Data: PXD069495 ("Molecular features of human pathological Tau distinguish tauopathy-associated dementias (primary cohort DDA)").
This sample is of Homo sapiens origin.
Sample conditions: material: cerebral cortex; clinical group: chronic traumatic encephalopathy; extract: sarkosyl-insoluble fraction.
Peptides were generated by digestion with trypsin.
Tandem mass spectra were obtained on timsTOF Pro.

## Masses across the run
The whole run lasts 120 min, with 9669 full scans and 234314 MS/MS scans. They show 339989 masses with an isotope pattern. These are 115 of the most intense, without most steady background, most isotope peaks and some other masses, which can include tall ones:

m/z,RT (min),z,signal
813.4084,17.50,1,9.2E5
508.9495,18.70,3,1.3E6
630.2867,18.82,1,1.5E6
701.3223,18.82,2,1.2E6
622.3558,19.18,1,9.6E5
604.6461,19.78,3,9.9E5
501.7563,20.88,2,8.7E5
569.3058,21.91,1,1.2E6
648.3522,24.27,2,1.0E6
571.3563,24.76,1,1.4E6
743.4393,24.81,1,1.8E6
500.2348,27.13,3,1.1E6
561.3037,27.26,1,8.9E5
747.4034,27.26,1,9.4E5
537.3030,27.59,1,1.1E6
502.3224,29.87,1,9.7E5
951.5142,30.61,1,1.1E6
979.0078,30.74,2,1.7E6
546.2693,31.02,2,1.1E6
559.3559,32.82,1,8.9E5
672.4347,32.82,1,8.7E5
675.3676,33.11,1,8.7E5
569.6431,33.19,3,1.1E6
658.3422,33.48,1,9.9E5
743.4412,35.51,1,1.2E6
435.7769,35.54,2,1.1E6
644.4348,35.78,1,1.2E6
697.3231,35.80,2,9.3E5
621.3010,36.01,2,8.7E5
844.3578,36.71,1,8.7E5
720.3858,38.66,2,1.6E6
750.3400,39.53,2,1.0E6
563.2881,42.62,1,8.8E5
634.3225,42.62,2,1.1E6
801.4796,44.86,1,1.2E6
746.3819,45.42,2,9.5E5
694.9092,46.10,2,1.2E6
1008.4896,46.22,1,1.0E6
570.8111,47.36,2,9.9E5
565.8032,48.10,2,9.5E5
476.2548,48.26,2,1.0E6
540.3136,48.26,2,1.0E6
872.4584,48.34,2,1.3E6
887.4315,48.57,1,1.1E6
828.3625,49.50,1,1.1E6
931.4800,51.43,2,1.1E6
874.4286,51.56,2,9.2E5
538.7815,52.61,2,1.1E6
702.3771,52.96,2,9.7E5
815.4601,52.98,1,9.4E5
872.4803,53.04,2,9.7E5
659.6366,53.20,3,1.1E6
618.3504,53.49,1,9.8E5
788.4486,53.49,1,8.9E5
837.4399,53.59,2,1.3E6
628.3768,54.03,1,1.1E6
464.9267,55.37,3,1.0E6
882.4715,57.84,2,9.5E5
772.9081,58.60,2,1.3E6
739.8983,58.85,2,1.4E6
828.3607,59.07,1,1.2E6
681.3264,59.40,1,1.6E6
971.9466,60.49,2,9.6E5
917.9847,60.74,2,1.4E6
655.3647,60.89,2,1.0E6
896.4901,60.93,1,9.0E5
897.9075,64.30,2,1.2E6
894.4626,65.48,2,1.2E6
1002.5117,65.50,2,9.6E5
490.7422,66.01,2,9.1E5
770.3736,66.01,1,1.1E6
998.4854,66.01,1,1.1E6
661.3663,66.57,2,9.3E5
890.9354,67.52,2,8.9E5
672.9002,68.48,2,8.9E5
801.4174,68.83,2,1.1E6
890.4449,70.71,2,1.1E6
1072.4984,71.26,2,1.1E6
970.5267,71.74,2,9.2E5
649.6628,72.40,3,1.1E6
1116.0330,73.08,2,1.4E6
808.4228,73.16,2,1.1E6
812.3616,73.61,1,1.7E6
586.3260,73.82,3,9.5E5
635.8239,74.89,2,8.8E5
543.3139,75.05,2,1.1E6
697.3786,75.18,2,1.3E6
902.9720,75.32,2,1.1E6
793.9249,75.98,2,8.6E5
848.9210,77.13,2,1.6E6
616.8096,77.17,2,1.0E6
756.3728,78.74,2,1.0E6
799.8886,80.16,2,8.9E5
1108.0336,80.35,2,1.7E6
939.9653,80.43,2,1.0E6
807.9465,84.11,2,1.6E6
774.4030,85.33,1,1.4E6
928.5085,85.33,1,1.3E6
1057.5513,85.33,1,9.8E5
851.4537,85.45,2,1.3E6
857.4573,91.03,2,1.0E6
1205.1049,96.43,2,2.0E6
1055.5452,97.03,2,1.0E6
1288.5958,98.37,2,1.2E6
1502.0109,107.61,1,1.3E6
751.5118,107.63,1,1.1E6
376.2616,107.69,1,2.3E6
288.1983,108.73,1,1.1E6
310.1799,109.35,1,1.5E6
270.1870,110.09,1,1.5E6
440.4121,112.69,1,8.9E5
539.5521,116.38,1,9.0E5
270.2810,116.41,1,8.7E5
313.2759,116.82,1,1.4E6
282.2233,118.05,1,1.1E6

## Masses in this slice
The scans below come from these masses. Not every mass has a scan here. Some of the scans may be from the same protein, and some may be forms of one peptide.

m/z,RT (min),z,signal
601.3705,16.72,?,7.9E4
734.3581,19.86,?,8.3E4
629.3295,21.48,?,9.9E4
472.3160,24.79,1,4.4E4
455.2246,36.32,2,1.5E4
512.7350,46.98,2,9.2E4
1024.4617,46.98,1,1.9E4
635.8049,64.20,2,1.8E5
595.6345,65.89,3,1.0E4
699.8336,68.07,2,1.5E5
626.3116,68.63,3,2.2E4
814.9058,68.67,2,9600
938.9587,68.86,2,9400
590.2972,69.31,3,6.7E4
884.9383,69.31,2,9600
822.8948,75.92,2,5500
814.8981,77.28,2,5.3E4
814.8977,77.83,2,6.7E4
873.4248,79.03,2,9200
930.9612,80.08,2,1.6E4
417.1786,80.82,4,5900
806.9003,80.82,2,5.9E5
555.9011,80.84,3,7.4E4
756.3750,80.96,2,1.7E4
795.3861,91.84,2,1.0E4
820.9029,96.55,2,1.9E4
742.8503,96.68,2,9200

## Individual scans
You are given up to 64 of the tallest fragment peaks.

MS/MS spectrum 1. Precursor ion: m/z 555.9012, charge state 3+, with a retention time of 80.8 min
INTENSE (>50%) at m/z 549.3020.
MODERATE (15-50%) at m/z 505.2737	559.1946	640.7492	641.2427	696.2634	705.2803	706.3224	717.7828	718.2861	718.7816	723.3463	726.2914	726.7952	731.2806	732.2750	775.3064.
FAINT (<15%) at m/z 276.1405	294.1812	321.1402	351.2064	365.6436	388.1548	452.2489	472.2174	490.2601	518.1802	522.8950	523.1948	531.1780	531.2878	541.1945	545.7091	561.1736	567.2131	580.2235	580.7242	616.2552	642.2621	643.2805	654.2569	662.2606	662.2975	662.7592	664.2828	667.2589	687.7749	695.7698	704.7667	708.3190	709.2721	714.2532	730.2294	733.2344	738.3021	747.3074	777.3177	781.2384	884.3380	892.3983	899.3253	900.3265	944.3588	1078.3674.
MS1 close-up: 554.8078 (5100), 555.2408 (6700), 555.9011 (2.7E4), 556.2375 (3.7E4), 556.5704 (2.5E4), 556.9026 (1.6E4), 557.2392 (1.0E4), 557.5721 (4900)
Best candidate: TIQFVDWC(pam)PTGFK plus an iron(III) ion in place of three protons (+52.911 Da), site not determined
Chance of being right: 0.90
Other possibilities: none
Fragment annotation:
mz,ion
294.1812,y2 +FK
351.2064,y3 +G
452.2489,y4 +T
549.3020,y5 +P
723.3463,y6 +C(pam)
662.2606,y10 2+
726.2914,y11 2+ +Q
490.2601,b4
531.2878,y5-H2O
706.3224,y6-NH3
892.3983,y7-NH3
717.7828,y11-NH3 2+
718.2861,y11-NH3 2+ M+1
718.7816,y11-NH3 2+ M+2
726.7952,y11 2+ M+1

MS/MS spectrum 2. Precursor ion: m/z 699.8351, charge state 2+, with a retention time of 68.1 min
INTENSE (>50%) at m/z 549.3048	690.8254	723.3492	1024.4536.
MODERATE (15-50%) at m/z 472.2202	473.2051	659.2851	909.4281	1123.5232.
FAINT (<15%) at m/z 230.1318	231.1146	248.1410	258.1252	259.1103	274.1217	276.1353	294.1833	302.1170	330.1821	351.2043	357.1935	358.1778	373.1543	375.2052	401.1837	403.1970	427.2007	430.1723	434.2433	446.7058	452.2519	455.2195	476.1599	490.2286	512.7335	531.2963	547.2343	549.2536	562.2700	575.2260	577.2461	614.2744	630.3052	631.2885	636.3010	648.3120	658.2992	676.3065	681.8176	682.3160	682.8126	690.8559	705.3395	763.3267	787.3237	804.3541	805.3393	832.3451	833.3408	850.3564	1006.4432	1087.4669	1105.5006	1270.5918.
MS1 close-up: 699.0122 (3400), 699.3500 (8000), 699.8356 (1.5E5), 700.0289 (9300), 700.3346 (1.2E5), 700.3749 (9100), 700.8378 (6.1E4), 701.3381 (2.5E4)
Against scan 1, the neutral mass is about 267.03 Da lighter. Recurring here: scan 1's y2, y3, y4, y5 and y6.
Best candidate: QFVDWC(pam)PTGFK
Chance of being right: 0.99
Other possibilities: none
Fragment annotation:
mz,ion
294.1833,y2 +FK
351.2043,y3 +G
452.2519,y4 +T
549.3048,y5 +P
723.3492,y6 +C(pam)
909.4281,y7 +W
455.2195,y7 2+
1024.4536,y8 +D
512.7335,y8 2+
1123.5232,y9 +V
562.2700,y9 2+
1270.5918,y10 +F
276.1353,b2 +QF
375.2052,b3 +V
490.2286,b4 +D
676.3065,b5 +W
850.3564,b6 +C(pam)
434.2433,y4-H2O
531.2963,y5-H2O
705.3395,y6-H2O
446.7058,y7-NH3 2+
1006.4432,y8-H2O
1105.5006,y9-H2O
258.1252,b2-H2O
259.1103,b2-NH3
357.1935,b3-H2O
358.1778,b3-NH3
472.2202,b4-H2O
473.2051,b4-NH3
658.2992,b5-H2O
659.2851,b5-NH3
832.3451,b6-H2O
833.3408,b6-NH3
1087.4669,b9-H2O
248.1410,a2
648.3120,a5
690.8254,parent-H2O 2+
274.1217,internal-DW-CO
302.1170,internal-DW
373.1543,internal-C(pam)PT
401.1837,internal-VDW
403.1970,internal-PTGF
476.1599,internal-DWC(pam)
575.2260,internal-VDWC(pam)

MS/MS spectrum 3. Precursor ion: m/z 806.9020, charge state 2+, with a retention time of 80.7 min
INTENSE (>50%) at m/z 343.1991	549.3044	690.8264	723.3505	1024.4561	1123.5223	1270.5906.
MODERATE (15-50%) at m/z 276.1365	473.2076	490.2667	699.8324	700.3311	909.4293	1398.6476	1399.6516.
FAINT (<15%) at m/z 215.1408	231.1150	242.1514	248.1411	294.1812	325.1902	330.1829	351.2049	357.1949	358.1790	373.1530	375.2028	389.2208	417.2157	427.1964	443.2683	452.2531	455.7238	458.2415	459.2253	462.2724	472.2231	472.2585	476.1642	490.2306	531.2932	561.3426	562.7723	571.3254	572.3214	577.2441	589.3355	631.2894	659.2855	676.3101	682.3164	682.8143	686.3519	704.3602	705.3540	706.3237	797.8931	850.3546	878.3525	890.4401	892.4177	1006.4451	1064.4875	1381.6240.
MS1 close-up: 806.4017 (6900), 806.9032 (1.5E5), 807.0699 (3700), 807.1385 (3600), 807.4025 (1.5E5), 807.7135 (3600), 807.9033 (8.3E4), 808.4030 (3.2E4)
Against scan 1, the neutral mass is about 52.89 Da lighter. Recurring here: scan 1's b4, y2, y3, y4, y5 and y6. Shifted by that mass, divided by the ion's charge: scan 1's y11 2+ to 699.8324.
Best candidate: TIQFVDWC(pam)PTGFK
Chance of being right: 0.99
Other possibilities: none
Fragment annotation:
mz,ion
294.1812,y2 +FK
351.2049,y3 +G
452.2531,y4 +T
549.3044,y5 +P
723.3505,y6 +C(pam)
909.4293,y7 +W
1024.4561,y8 +D
1123.5223,y9 +V
1270.5906,y10 +F
1398.6476,y11 +Q
699.8324,y11 2+
215.1408,b2 +TI
343.1991,b3 +Q
490.2667,b4 +F
589.3355,b5 +V
704.3602,b6 +D
890.4401,b7 +W
1064.4875,b8 +C(pam)
531.2932,y5-H2O
706.3237,y6-NH3
1006.4451,y8-H2O
1381.6240,y11-NH3
690.8264,y11-H2O 2+
325.1902,b3-H2O
472.2585,b4-H2O
571.3254,b5-H2O
686.3519,b6-H2O
462.2724,a4
561.3426,a5
797.8931,parent-H2O 2+
242.1514,internal-IQ
248.1411,internal-QF-CO
276.1365,internal-QF
373.1530,internal-C(pam)PT
375.2028,internal-QFV
389.2208,internal-IQF
490.2306,internal-QFVD
700.3311,y11 2+ M+1
1399.6516,y11 M+1

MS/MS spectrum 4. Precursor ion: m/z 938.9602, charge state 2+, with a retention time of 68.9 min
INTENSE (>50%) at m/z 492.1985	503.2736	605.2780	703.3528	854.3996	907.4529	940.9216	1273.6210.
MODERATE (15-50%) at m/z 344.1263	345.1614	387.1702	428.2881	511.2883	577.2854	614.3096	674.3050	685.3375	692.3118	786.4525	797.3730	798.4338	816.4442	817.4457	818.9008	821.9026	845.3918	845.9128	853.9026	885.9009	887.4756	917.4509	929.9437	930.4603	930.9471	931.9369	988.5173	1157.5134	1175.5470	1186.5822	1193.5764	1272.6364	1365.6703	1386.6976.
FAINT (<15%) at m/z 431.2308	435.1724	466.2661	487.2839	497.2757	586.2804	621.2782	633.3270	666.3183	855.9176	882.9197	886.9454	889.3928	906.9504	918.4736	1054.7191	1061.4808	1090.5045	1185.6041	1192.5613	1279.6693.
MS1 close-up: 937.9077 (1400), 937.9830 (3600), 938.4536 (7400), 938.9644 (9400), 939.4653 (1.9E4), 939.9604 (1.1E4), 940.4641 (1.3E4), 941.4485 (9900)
Best candidate: AVC(pam)M(ox)LSNT(-h2o)TAIAEAWAR
Chance of being right: 0.80
Other possibilities: AVC(pam)M(ox)LS(-h2o)NTTAIAEAWAR (prob. 0.05)
Positional isomers that this scan does not fully resolve.
Fragment annotation for the first candidate:
mz,ion
503.2736,y4
703.3528,y6 +AE
816.4442,y7 +I
887.4756,y8 +A
988.5173,y9 +T
1185.6041,y11 +NT(-h2o)
1272.6364,y12 +S
853.9026,y15 2+ +C(pam)M(ox)L
345.1614,b3 +AVC(pam)
492.1985,b4 +M(ox)
605.2780,b5 +L
692.3118,b6 +S
889.3928,b8 +NT(-h2o)
1061.4808,b10 +TA
614.3096,y5-H2O
685.3375,y6-H2O
798.4338,y7-H2O
821.9026,y15-CH4SO 2+
845.3918,y15-NH3 2+
674.3050,b6-H2O
577.2854,a5
929.9437,parent-H2O 2+
387.1702,internal-EAW
435.1724,internal-C(pam)M(ox)L

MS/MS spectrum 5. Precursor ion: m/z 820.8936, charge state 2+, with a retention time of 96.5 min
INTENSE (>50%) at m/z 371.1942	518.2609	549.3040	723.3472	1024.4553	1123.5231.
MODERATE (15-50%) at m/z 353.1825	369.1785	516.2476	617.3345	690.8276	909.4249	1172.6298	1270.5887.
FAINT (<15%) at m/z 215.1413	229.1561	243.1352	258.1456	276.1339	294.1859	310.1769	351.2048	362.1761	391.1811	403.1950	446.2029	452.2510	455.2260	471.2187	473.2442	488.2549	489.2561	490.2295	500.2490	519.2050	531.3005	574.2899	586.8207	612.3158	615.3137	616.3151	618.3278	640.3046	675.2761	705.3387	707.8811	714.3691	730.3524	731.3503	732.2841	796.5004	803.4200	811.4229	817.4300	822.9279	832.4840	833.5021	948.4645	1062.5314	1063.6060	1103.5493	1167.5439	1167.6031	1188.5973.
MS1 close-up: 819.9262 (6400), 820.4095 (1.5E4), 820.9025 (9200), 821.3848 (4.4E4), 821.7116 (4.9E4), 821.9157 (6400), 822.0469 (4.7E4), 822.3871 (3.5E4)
Relative to scan 3, the neutral mass is about 27.98 Da heavier. Recurring here: that scan's y3, y4, y5, y6, y7, y8, y9 and y10. Moved by the same mass: that scan's b4 to 518.2609.
Best candidate: (fo)-TIQFVDWC(pam)PTGFK
Chance of being right: 0.85
Other possibilities: none
Fragment annotation:
mz,ion
294.1859,y2 +FK
351.2048,y3 +G
452.2510,y4 +T
549.3040,y5 +P
723.3472,y6 +C(pam)
362.1761,y6 2+
909.4249,y7 +W
455.2260,y7 2+
1024.4553,y8 +D
1123.5231,y9 +V
1270.5887,y10 +F
243.1352,b2 +(fo)-TI
371.1942,b3 +Q
518.2609,b4 +F
617.3345,b5 +V
531.3005,y5-H2O
705.3387,y6-H2O
690.8276,y11-H2O 2+
353.1825,b3-H2O
500.2490,b4-H2O
215.1413,a2
276.1339,internal-QF
403.1950,internal-PTGF
490.2295,internal-QFVD

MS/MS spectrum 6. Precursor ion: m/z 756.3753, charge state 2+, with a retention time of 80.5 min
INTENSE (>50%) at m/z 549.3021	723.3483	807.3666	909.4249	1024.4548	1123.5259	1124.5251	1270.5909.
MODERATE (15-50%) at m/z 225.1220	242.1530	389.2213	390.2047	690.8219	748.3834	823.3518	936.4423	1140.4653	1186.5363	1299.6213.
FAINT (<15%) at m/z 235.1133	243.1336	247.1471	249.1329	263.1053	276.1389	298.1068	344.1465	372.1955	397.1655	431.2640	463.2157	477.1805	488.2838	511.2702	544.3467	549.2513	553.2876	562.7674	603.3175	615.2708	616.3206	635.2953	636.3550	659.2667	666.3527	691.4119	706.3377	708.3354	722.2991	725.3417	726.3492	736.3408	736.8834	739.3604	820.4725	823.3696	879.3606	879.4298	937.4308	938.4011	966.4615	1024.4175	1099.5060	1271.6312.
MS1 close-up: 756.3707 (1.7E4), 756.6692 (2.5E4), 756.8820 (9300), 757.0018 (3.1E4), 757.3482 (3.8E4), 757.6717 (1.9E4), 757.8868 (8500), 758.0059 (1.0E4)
Relative to scan 3, the neutral mass is about 101.05 Da lighter. The peaks in common include scan 3's y5, y6, y7, y8, y9 and y10. Shifted by that mass: scan 3's b3 to 242.1530 (b2 here), b4 to 389.2213 (b3 here), b5 to 488.2838 (b4 here), b6 to 603.3175 (b5 here).
Best candidate: IQFVDWC(pam)PTGFK
Chance of being right: 0.99
Other possibilities: none
Fragment annotation:
mz,ion
549.3021,y5
723.3483,y6 +C(pam)
909.4249,y7 +W
1024.4548,y8 +D
1123.5259,y9 +V
1270.5909,y10 +F
242.1530,b2 +IQ
389.2213,b3 +F
488.2838,b4 +V
603.3175,b5 +D
690.8219,y11-H2O 2+
225.1220,b2-NH3
372.1955,b3-NH3
1124.5251,y9 M+1

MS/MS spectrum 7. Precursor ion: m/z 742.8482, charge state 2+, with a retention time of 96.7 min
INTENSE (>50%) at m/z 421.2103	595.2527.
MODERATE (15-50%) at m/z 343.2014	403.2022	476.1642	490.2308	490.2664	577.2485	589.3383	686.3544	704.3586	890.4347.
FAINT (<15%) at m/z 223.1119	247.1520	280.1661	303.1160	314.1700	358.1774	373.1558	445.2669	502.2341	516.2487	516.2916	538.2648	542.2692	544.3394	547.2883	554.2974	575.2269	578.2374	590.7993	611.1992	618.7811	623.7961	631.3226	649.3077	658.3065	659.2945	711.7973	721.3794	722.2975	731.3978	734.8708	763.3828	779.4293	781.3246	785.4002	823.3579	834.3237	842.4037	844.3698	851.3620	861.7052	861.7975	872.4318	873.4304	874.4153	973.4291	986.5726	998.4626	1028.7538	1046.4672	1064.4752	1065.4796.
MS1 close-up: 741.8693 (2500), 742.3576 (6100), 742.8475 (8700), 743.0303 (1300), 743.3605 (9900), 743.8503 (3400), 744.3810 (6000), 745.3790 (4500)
Against scan 3, the neutral mass is about 128.11 Da lighter. Shared peaks include that scan's b3, b4, b5, b6, b7 and b8. Moved by the same mass: that scan's y6 to 595.2527 (y5 here), y7 to 781.3246 (y6 here).
Best candidate: TIQFVDWC(pam)PTGF
Chance of being right: 0.99
Other possibilities: none
Fragment annotation:
mz,ion
223.1119,y2 +GF
421.2103,y4 +PT
595.2527,y5 +C(pam)
781.3246,y6 +W
343.2014,b3 +TIQ
490.2664,b4 +F
589.3383,b5 +V
704.3586,b6 +D
890.4347,b7 +W
1064.4752,b8 +C(pam)
403.2022,y4-H2O
577.2485,y5-H2O
686.3544,b6-H2O
872.4318,b7-H2O
873.4304,b7-NH3
1046.4672,b8-H2O
373.1558,internal-C(pam)PT
490.2308,internal-QFVD
575.2269,internal-VDWC(pam)

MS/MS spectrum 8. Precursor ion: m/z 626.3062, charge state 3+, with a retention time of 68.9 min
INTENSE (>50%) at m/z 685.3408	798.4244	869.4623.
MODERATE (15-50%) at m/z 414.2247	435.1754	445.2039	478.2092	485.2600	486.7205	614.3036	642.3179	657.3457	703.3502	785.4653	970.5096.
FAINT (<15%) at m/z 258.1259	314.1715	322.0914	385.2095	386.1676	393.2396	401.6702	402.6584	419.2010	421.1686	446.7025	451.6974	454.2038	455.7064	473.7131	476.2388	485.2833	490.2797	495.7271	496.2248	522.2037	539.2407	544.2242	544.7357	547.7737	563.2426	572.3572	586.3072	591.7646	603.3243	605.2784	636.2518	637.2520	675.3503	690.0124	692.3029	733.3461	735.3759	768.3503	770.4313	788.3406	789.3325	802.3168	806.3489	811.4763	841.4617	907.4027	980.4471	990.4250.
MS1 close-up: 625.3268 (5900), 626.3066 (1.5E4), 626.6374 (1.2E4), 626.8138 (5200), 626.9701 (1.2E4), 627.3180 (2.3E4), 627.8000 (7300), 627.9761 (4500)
Best candidate: unassigned

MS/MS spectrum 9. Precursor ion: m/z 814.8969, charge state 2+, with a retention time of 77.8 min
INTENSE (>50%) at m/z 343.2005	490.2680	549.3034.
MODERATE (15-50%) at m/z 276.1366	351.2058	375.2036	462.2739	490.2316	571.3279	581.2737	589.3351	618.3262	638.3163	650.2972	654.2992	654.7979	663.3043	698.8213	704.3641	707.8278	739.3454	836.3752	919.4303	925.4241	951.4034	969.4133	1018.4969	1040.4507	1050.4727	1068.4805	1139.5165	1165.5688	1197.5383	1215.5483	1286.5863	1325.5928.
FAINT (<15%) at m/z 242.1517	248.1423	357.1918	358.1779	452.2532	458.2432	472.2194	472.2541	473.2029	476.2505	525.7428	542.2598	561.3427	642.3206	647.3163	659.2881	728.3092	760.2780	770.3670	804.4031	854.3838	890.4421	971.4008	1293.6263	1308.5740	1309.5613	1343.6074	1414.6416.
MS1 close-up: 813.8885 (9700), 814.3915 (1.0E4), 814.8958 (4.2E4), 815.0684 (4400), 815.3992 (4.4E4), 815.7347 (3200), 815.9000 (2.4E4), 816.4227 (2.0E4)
Compared with scan 3, the neutral mass is about 15.99 Da heavier. Recurring here: that scan's b3, b4, b5, b6, b7, y3 and y4. Moved by the same mass: scan 3's y6 to 739.3454, y7 to 925.4241, y8 to 1040.4507, y9 to 1139.5165, y10 to 1286.5863.
Best candidate: TIQFVDWC(pam)P(ox)TGFK
Chance of being right: 0.55
Other possibilities: TIQFVDW(ox)C(pam)PTGFK (prob. 0.20)
Positional isomers that this scan does not fully resolve.
Fragment annotation for the first candidate:
mz,ion
351.2058,y3 +GFK
452.2532,y4 +T
739.3454,y6 +C(pam)P(ox)
925.4241,y7 +W
1040.4507,y8 +D
1139.5165,y9 +V
1286.5863,y10 +F
1414.6416,y11 +Q
707.8278,y11 2+
343.2005,b3 +TIQ
490.2680,b4 +F
589.3351,b5 +V
704.3641,b6 +D
890.4421,b7 +W
698.8213,y11-H2O 2+
472.2541,b4-H2O
571.3279,b5-H2O
462.2739,a4
561.3427,a5
375.2036,internal-QFV
490.2316,internal-QFVD

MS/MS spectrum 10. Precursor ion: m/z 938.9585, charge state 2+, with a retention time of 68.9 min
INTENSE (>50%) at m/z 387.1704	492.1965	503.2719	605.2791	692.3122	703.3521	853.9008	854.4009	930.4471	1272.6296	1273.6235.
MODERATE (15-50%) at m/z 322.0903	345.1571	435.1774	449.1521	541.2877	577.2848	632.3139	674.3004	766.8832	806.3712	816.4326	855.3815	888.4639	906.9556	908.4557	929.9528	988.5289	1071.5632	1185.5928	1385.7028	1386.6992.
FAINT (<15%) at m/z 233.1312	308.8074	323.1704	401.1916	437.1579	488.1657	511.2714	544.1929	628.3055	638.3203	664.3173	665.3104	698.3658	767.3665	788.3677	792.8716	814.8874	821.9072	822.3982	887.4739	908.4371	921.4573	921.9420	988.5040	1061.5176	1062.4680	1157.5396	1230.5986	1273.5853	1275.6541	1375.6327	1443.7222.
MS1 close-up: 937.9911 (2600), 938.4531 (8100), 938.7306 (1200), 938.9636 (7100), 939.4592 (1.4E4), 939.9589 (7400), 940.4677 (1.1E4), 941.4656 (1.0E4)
Best candidate: AVC(pam)M(ox)LSNT(-h2o)TAIAEAWAR
Chance of being right: 0.85
Other possibilities: none
Fragment annotation:
mz,ion
503.2719,y4
632.3139,y5 +E
703.3521,y6 +A
816.4326,y7 +I
887.4739,y8 +A
988.5289,y9 +T
1071.5632,y10 +T(-h2o)
1185.5928,y11 +N
1272.6296,y12 +S
1385.7028,y13 +L
766.8832,y14 2+ +M(ox)
853.9008,y15 2+ +C(pam)
345.1571,b3 +AVC(pam)
492.1965,b4 +M(ox)
605.2791,b5 +L
692.3122,b6 +S
628.3055,y12-NH3 2+
821.9072,y15-CH4SO 2+
674.3004,b6-H2O
1157.5396,b11-NH3
577.2848,a5
664.3173,a6
906.9556,parent-CH4SO 2+
929.9528,parent-H2O 2+
930.4471,parent-NH3 2+
322.0903,internal-C(pam)M(ox)
854.4009,y15 2+ M+1
1273.6235,y12 M+1

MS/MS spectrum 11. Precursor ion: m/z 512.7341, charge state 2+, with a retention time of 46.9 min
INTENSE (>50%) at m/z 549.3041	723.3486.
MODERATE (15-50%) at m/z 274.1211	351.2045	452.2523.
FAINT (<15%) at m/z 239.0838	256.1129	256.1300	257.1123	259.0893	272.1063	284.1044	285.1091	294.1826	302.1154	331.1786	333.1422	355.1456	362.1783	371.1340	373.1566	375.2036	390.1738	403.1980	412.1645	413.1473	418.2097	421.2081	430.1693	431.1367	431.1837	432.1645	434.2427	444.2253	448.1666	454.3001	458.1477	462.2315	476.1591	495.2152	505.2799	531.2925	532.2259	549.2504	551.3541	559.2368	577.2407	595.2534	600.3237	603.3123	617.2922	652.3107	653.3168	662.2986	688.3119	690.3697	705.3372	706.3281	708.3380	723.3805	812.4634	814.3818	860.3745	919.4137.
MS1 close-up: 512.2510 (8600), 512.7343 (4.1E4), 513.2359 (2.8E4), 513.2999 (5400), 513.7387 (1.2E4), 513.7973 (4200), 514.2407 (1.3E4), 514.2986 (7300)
Against scan 2, the neutral mass is about 374.20 Da lighter. Shared peaks include scan 2's y2, y3, y4, y5 and y6. Shifted by that mass: that scan's b6 to 476.1591 (b3 here).
Best candidate: DWC(pam)PTGFK
Chance of being right: 0.99
Other possibilities: none
Fragment annotation:
mz,ion
294.1826,y2 +FK
351.2045,y3 +G
452.2523,y4 +T
549.3041,y5 +P
723.3486,y6 +C(pam)
362.1783,y6 2+
302.1154,b2 +DW
476.1591,b3 +C(pam)
434.2427,y4-H2O
531.2925,y5-H2O
705.3372,y6-H2O
706.3281,y6-NH3
284.1044,b2-H2O
458.1477,b3-H2O
274.1211,a2
448.1666,a3
256.1300,internal-PTG
272.1063,internal-C(pam)P
355.1456,internal-C(pam)PT-H2O
373.1566,internal-C(pam)PT
403.1980,internal-PTGF
559.2368,internal-WC(pam)PT

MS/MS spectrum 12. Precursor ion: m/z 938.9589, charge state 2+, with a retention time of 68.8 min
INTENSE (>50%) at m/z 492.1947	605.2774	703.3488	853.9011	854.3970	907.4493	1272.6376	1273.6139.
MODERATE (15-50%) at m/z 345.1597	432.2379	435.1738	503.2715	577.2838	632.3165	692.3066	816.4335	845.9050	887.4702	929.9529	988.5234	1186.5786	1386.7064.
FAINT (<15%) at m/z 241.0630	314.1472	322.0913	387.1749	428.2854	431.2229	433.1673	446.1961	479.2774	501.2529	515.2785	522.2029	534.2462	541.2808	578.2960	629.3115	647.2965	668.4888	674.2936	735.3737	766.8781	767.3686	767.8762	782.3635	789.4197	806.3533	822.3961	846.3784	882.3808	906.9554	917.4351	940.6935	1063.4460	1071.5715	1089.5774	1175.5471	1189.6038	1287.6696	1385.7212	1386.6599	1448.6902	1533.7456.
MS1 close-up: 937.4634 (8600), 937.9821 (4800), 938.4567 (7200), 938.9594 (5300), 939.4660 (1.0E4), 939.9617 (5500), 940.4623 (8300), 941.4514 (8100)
The same precursor as scan 10 and at about the same time. Shared peaks include that scan's y7, y8, y9, y10, y12, y13, y14 2+ and y15 2+.
Best candidate: AVC(pam)M(ox)LSNT(-h2o)TAIAEAWAR
Chance of being right: 0.70
Other possibilities: AVC(pam)M(ox)LS(-h2o)NTTAIAEAWAR (prob. 0.15)
Positional isomers that this scan does not fully resolve.
Fragment annotation for the first candidate:
mz,ion
432.2379,y3 +WAR
503.2715,y4 +A
632.3165,y5 +E
703.3488,y6 +A
816.4335,y7 +I
887.4702,y8 +A
988.5234,y9 +T
1071.5715,y10 +T(-h2o)
1272.6376,y12 +SN
1385.7212,y13 +L
766.8781,y14 2+ +M(ox)
853.9011,y15 2+ +C(pam)
345.1597,b3 +AVC(pam)
492.1947,b4 +M(ox)
605.2774,b5 +L
692.3066,b6 +S
806.3533,b7 +N
541.2808,b5-CH4SO
674.2936,b6-H2O
577.2838,a5
906.9554,parent-CH4SO 2+
929.9529,parent-H2O 2+
322.0913,internal-C(pam)M(ox)
435.1738,internal-C(pam)M(ox)L
522.2029,internal-C(pam)M(ox)LS
854.3970,y15 2+ M+1

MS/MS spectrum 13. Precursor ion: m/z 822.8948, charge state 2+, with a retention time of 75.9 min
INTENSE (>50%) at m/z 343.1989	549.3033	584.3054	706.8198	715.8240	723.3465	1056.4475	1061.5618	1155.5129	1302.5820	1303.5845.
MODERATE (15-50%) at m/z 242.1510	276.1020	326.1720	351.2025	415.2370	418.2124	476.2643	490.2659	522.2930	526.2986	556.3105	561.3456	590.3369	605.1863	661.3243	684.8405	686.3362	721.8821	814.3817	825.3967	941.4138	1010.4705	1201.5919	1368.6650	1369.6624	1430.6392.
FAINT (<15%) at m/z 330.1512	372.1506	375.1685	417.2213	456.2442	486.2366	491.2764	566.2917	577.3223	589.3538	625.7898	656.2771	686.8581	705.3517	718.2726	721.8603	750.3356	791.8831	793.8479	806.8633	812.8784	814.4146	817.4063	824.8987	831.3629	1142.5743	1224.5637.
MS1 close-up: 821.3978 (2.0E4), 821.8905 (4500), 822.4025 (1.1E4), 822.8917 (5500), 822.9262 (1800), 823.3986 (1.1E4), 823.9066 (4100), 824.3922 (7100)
Relative to scan 3, this peptide measures about 31.99 Da heavier. The peaks in common include that scan's b3, b4, y3, y5 and y6. Shifted by that mass: scan 3's y7 to 941.4138, y8 to 1056.4475, y9 to 1155.5129, y10 to 1302.5820, y11 to 1430.6392.
Best candidate: TIQFVDW(diox)C(pam)PTGFK
Chance of being right: 0.90
Other possibilities: none
Fragment annotation:
mz,ion
351.2025,y3 +GFK
549.3033,y5 +PT
723.3465,y6 +C(pam)
941.4138,y7 +W(diox)
1056.4475,y8 +D
1155.5129,y9 +V
1302.5820,y10 +F
1430.6392,y11 +Q
715.8240,y11 2+
343.1989,b3 +TIQ
490.2659,b4 +F
706.8198,y11-H2O 2+
326.1720,b3-NH3
814.3817,parent-NH3 2+
242.1510,internal-IQ
1303.5845,y10 M+1

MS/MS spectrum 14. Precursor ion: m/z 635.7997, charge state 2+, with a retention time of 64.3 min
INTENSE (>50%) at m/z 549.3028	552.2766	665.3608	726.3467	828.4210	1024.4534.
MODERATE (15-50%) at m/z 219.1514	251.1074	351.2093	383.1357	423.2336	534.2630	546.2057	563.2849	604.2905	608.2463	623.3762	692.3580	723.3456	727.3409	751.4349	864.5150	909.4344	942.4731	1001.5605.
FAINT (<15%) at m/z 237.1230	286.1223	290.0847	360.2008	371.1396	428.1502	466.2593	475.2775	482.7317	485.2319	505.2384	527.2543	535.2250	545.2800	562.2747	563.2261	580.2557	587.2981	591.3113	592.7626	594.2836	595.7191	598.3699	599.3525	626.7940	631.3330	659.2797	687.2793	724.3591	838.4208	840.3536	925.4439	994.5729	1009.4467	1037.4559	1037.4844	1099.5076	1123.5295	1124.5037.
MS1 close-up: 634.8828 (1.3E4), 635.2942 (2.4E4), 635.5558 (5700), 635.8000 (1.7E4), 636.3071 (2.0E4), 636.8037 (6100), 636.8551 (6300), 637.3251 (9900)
Compared with scan 2, the neutral mass is about 128.07 Da lighter. Shared peaks include scan 2's y3, y5, y6, y7, y8, y9 and y9 2+.
Best candidate: FVDWC(pam)PTGFK
Chance of being right: 0.99
Other possibilities: none
Fragment annotation:
mz,ion
351.2093,y3 +GFK
549.3028,y5 +PT
723.3456,y6 +C(pam)
909.4344,y7 +W
1024.4534,y8 +D
1123.5295,y9 +V
562.2747,y9 2+
1124.5037,b9
219.1514,a2
626.7940,parent-H2O 2+

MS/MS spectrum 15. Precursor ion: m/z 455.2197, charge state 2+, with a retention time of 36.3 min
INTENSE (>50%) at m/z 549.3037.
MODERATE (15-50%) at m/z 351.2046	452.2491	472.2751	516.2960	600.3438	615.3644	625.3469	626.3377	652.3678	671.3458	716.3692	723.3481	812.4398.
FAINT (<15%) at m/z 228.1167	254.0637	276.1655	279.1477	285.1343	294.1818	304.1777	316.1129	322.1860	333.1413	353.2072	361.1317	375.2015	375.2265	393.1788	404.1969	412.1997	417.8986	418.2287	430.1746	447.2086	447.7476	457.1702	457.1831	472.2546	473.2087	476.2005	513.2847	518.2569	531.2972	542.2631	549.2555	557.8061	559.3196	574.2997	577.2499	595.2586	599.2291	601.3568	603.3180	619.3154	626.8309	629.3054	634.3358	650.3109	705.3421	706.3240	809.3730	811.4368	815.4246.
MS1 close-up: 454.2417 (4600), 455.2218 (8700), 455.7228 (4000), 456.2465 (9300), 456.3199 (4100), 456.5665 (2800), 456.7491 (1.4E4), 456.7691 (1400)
Relative to scan 11, this peptide measures about 115.03 Da lighter. Recurring here: that scan's y2, y3, y4, y5 and y6. Moved by the same mass: scan 11's b3 to 361.1317 (b2 here).
Best candidate: WC(pam)PTGFK
Chance of being right: 0.99
Other possibilities: none
Fragment annotation:
mz,ion
294.1818,y2 +FK
351.2046,y3 +G
452.2491,y4 +T
549.3037,y5 +P
723.3481,y6 +C(pam)
361.1317,b2 +WC(pam)
531.2972,y5-H2O
705.3421,y6-H2O
706.3240,y6-NH3
333.1413,a2
430.1746,internal-C(pam)PTG

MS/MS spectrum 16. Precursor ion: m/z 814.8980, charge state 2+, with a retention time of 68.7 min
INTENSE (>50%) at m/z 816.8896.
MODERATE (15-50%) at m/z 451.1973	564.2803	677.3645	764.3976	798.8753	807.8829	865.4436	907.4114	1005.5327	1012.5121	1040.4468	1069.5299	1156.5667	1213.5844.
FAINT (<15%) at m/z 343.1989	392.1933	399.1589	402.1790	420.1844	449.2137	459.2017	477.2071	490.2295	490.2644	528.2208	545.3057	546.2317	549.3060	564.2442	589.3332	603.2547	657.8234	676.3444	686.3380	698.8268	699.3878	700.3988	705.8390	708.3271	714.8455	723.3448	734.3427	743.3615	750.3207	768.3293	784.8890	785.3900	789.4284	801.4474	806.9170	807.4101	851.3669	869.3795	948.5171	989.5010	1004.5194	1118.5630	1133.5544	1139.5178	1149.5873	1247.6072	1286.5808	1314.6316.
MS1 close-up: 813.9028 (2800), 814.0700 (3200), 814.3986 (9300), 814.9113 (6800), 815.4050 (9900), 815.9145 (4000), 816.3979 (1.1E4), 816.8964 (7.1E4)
Best candidate: TIQFVDW(ox)C(pam)PTGFK
Chance of being right: 0.40
Other possibilities: none
Fragment annotation:
mz,ion
549.3060,y5
723.3448,y6 +C(pam)
1040.4468,y8 +DW(ox)
1139.5178,y9 +V
1286.5808,y10 +F
343.1989,b3 +TIQ
490.2644,b4 +F
589.3332,b5 +V
907.4114,y7-H2O
698.8268,y11-H2O 2+

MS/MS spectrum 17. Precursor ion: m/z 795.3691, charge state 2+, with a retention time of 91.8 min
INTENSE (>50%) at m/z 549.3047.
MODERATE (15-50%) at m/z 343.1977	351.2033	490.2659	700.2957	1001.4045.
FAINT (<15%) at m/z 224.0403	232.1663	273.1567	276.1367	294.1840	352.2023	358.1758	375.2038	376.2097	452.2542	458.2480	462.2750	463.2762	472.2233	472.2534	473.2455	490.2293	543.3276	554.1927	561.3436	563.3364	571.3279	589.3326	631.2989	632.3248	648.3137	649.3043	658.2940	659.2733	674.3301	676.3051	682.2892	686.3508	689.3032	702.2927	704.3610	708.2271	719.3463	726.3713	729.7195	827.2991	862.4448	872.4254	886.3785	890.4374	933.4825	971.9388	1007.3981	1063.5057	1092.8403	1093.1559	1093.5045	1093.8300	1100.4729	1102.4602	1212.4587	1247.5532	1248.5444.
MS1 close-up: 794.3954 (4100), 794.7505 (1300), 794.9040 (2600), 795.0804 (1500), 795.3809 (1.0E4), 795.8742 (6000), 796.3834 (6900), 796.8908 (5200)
Compared with scan 3, the neutral mass is about 23.07 Da lighter. Shared peaks include scan 3's b4, b5, b6, b7, y2, y3, y4 and y5. Moved by the same mass: that scan's y6 to 700.2957, y7 to 886.3785, y8 to 1001.4045, y9 to 1100.4729.
Best candidate: TIQFVDWC(triox)PTGFK
Chance of being right: 0.90
Other possibilities: none
Fragment annotation:
mz,ion
294.1840,y2 +FK
351.2033,y3 +G
452.2542,y4 +T
549.3047,y5 +P
700.2957,y6 +C(triox)
886.3785,y7 +W
1001.4045,y8 +D
1100.4729,y9 +V
1247.5532,y10 +F
343.1977,b3 +TIQ
490.2659,b4 +F
589.3326,b5 +V
704.3610,b6 +D
890.4374,b7 +W
682.2892,y6-H2O
472.2534,b4-H2O
473.2455,b4-NH3
571.3279,b5-H2O
686.3508,b6-H2O
872.4254,b7-H2O
462.2750,a4
561.3436,a5
862.4448,a7
276.1367,internal-QF
375.2038,internal-QFV
490.2293,internal-QFVD

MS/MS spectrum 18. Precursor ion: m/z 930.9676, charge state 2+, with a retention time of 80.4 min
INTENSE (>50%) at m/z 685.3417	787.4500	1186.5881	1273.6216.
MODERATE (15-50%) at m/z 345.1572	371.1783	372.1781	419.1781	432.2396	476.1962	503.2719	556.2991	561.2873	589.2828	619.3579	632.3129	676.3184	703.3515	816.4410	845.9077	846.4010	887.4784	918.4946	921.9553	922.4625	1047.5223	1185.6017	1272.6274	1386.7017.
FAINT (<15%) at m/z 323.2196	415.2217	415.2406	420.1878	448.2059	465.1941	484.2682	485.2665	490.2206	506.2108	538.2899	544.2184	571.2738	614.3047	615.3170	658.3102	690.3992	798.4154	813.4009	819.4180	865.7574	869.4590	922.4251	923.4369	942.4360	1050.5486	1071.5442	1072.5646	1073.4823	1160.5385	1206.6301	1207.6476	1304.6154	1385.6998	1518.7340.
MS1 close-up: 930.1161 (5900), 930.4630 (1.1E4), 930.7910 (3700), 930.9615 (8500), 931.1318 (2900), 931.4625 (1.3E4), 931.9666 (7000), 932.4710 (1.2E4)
Best candidate: unassigned

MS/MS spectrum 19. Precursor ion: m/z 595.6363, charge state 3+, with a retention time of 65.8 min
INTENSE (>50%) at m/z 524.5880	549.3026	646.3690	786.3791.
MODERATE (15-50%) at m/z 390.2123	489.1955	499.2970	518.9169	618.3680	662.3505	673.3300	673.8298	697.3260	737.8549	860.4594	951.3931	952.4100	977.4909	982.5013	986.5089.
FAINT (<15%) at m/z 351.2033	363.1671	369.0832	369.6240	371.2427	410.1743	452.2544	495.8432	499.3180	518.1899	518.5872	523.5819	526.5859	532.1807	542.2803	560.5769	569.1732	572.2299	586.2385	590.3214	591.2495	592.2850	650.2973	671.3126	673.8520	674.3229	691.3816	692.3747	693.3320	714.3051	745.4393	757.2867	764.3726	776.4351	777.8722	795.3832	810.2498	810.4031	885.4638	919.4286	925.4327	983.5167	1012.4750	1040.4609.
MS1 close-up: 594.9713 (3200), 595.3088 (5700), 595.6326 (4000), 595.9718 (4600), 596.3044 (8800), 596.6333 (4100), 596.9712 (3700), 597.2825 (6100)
Against scan 3, this peptide measures about 172.10 Da heavier. Recurring here: that scan's y3, y4 and y5.
Best candidate: RTIQFVDW(ox)C(pam)PTGFK
Chance of being right: 0.90
Other possibilities: none
Fragment annotation:
mz,ion
351.2033,y3 +GFK
452.2544,y4 +T
549.3026,y5 +P
925.4327,y7 +W(ox)C(pam)
1040.4609,y8 +D
764.3726,y12 2+
371.2427,b3 +RTI
499.2970,b4 +Q
646.3690,b5 +F
745.4393,b6 +V
860.4594,b7 +D
737.8549,b12-NH3 2+

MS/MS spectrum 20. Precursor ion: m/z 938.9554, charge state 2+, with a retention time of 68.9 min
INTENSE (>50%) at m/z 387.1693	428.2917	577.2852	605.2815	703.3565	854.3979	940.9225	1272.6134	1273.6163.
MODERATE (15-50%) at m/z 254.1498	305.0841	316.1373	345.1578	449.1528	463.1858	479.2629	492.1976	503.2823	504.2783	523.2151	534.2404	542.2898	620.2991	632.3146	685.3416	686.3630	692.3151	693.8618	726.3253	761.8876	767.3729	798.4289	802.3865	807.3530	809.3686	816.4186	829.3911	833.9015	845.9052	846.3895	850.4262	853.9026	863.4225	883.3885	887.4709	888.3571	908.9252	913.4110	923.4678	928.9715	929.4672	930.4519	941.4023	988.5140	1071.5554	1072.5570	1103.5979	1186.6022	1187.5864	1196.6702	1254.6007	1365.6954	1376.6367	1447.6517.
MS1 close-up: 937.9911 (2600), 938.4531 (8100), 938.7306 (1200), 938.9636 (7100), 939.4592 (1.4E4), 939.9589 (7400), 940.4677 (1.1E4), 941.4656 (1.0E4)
Same precursor as scan 10 and at about the same time. Recurring here: that scan's y4, y5, y6, y8, y9, y10, y12 and y15 2+.
Best candidate: AVC(pam)M(ox)LSNT(-h2o)TAIAEAWAR
Chance of being right: 0.85
Other possibilities: none
Fragment annotation:
mz,ion
503.2823,y4
632.3146,y5 +E
703.3565,y6 +A
887.4709,y8 +AI
988.5140,y9 +T
1071.5554,y10 +T(-h2o)
1272.6134,y12 +SN
853.9026,y15 2+ +C(pam)M(ox)L
345.1578,b3 +AVC(pam)
492.1976,b4 +M(ox)
605.2815,b5 +L
692.3151,b6 +S
685.3416,y6-H2O
798.4289,y7-H2O
1254.6007,y12-H2O
577.2852,a5
930.4519,parent-NH3 2+
387.1693,internal-EAW
534.2404,internal-VC(pam)M(ox)L
1072.5570,y10 M+1

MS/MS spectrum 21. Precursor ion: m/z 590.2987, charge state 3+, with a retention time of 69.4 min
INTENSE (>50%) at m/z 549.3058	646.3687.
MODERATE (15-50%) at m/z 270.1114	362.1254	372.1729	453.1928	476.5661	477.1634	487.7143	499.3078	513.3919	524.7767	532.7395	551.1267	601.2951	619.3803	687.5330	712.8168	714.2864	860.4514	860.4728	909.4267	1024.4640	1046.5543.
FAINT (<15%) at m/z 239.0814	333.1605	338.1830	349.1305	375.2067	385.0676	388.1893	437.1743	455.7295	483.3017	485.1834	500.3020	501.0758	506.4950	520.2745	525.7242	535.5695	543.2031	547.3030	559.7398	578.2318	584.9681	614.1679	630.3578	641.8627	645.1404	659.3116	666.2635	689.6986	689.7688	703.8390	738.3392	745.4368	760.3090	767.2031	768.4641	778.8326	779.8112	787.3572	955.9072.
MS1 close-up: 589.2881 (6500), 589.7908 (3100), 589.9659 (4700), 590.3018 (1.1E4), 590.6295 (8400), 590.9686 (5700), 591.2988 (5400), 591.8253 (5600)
Relative to scan 19, the neutral mass is about 16.01 Da lighter. The peaks in common include that scan's b4, b5, b6, b7 and y5. Moved by the same mass: that scan's y7 to 909.4267, y8 to 1024.4640.
Best candidate: RTIQFVDWC(pam)PTGFK
Chance of being right: 0.99
Other possibilities: none
Fragment annotation:
mz,ion
549.3058,y5
909.4267,y7 +WC(pam)
1024.4640,y8 +D
499.3078,b4
646.3687,b5 +F
745.4368,b6 +V
860.4728,b7 +D
1046.5543,b8 +W
659.3116,b10 2+ +C(pam)P
375.2067,internal-QFV

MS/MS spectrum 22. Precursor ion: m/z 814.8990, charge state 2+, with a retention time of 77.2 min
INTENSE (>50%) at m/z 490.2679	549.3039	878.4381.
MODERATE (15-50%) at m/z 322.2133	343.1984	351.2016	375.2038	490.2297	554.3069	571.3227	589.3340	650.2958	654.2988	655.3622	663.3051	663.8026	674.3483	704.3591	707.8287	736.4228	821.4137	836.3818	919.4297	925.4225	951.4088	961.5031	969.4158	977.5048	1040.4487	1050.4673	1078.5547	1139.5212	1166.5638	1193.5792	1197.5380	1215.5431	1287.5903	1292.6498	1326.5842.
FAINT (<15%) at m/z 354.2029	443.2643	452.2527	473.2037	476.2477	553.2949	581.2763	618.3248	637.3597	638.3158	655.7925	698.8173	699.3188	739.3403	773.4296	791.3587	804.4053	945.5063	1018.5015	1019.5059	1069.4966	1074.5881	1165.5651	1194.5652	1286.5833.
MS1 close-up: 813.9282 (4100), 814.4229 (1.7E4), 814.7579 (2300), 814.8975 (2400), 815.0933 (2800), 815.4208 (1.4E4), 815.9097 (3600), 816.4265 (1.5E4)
Against scan 3, the neutral mass is about 15.99 Da heavier. The peaks in common include that scan's b3, b4, b5, b6, y3, y4 and y5. Shifted by that mass, divided by the ion's charge: scan 3's y7 to 925.4225, y8 to 1040.4487, y9 to 1139.5212, y10 to 1286.5833, y11 2+ to 707.8287.
Best candidate: TIQFVDW(ox)C(pam)PTGFK
Chance of being right: 0.70
Other possibilities: none
Fragment annotation:
mz,ion
351.2016,y3 +GFK
452.2527,y4 +T
549.3039,y5 +P
925.4225,y7 +W(ox)C(pam)
1040.4487,y8 +D
1139.5212,y9 +V
1286.5833,y10 +F
707.8287,y11 2+ +Q
343.1984,b3 +TIQ
490.2679,b4 +F
589.3340,b5 +V
704.3591,b6 +D
698.8173,y11-H2O 2+
699.3188,y11-NH3 2+
571.3227,b5-H2O
375.2038,internal-QFV
490.2297,internal-QFVD
1287.5903,y10 M+1

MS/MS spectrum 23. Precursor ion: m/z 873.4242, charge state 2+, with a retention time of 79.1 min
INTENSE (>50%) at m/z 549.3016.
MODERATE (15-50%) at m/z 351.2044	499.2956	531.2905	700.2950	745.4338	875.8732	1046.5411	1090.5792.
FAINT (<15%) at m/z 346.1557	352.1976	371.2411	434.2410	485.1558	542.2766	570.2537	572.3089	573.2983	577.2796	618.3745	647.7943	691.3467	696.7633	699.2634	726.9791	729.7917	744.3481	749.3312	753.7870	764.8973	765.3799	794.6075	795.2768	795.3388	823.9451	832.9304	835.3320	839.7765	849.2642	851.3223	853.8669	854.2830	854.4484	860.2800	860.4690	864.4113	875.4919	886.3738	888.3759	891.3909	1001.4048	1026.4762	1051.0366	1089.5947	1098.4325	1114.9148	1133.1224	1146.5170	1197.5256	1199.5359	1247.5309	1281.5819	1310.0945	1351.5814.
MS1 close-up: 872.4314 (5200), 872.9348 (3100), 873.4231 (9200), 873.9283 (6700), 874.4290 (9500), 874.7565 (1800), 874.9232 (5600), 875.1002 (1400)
Compared with scan 21, this peptide measures about 23.04 Da lighter. Shared peaks include that scan's b4, b6, b7, b8 and y5. Shifted by that mass, divided by the ion's charge: that scan's b10 2+ to 647.7943, y7 to 886.3738, y8 to 1001.4048.
Best candidate: RTIQFVDWC(triox)PTGFK
Chance of being right: 0.90
Other possibilities: none
Fragment annotation:
mz,ion
351.2044,y3 +GFK
549.3016,y5 +PT
700.2950,y6 +C(triox)
886.3738,y7 +W
1001.4048,y8 +D
1247.5309,y10 +FV
371.2411,b3 +RTI
499.2956,b4 +Q
745.4338,b6 +FV
860.4690,b7 +D
1046.5411,b8 +W
1197.5256,b9 +C(triox)
647.7943,b10 2+ +P
434.2410,y4-H2O
531.2905,y5-H2O
864.4113,parent-H2O 2+

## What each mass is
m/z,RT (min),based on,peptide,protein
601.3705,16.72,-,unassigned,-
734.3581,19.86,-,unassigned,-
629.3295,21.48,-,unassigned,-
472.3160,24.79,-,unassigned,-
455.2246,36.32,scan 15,WC(pam)PTGFK,TUBA1A (or a close relative)
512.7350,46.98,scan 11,DWC(pam)PTGFK,TUBA1A (or a close relative)
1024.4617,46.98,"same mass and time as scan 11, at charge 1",DWC(pam)PTGFK,TUBA1A (or a close relative)
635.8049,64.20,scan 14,FVDWC(pam)PTGFK,TUBA1A (or a close relative)
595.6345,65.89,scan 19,RTIQFVDW(ox)C(pam)PTGFK,TUBA1A (or a close relative)
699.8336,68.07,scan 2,QFVDWC(pam)PTGFK,TUBA1A (or a close relative)
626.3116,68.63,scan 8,unassigned,-
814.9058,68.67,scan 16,TIQFVDW(ox)C(pam)PTGFK (only a guess),"TUBA1A (or a close relative), if the peptide is right"
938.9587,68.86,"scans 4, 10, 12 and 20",AVC(pam)M(ox)LSNT(-h2o)TAIAEAWAR,TUBA1A (or a close relative)
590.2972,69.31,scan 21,RTIQFVDWC(pam)PTGFK,TUBA1A (or a close relative)
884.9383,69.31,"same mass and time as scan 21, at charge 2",RTIQFVDWC(pam)PTGFK,TUBA1A (or a close relative)
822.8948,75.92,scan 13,TIQFVDW(diox)C(pam)PTGFK,TUBA1A (or a close relative)
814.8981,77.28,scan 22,TIQFVDW(ox)C(pam)PTGFK (uncertain),"TUBA1A (or a close relative), if the peptide is right"
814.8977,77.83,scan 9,TIQFVDWC(pam)P(ox)TGFK (uncertain),"TUBA1A (or a close relative), if the peptide is right"
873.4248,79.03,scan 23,RTIQFVDWC(triox)PTGFK,TUBA1A (or a close relative)
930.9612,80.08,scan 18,unassigned,-
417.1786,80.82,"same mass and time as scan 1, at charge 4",TIQFVDWC(pam)PTGFK with an iron(III) ion in place of three protons (+52.911 Da) (unlocalised),TUBA1A (or a close relative)
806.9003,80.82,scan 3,TIQFVDWC(pam)PTGFK,TUBA1A (or a close relative)
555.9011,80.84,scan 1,"TIQFVDWC(pam)PTGFK, carrying an iron(III) ion in place of three protons (+52.911 Da) at an undetermined site",TUBA1A (or a close relative)
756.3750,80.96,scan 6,IQFVDWC(pam)PTGFK,TUBA1A (or a close relative)
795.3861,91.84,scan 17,TIQFVDWC(triox)PTGFK,TUBA1A (or a close relative)
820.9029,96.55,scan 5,(fo)-TIQFVDWC(pam)PTGFK,TUBA1A (or a close relative)
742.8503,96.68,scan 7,TIQFVDWC(pam)PTGF,TUBA1A (or a close relative)

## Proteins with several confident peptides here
- Scans 1, 2, 3, 4, 5, 6, 7, 10, 11, 12, 13, 14, 15, 17, 19, 20, 21 and 23: 9 peptides of Tubulin alpha-1A chain (TUBA1A, Q71U36). These scans cover residues 339-352 and 374-390 of its 451 residues. Each could also come from a close relative. Scans 9, 16 and 22 may belong here too.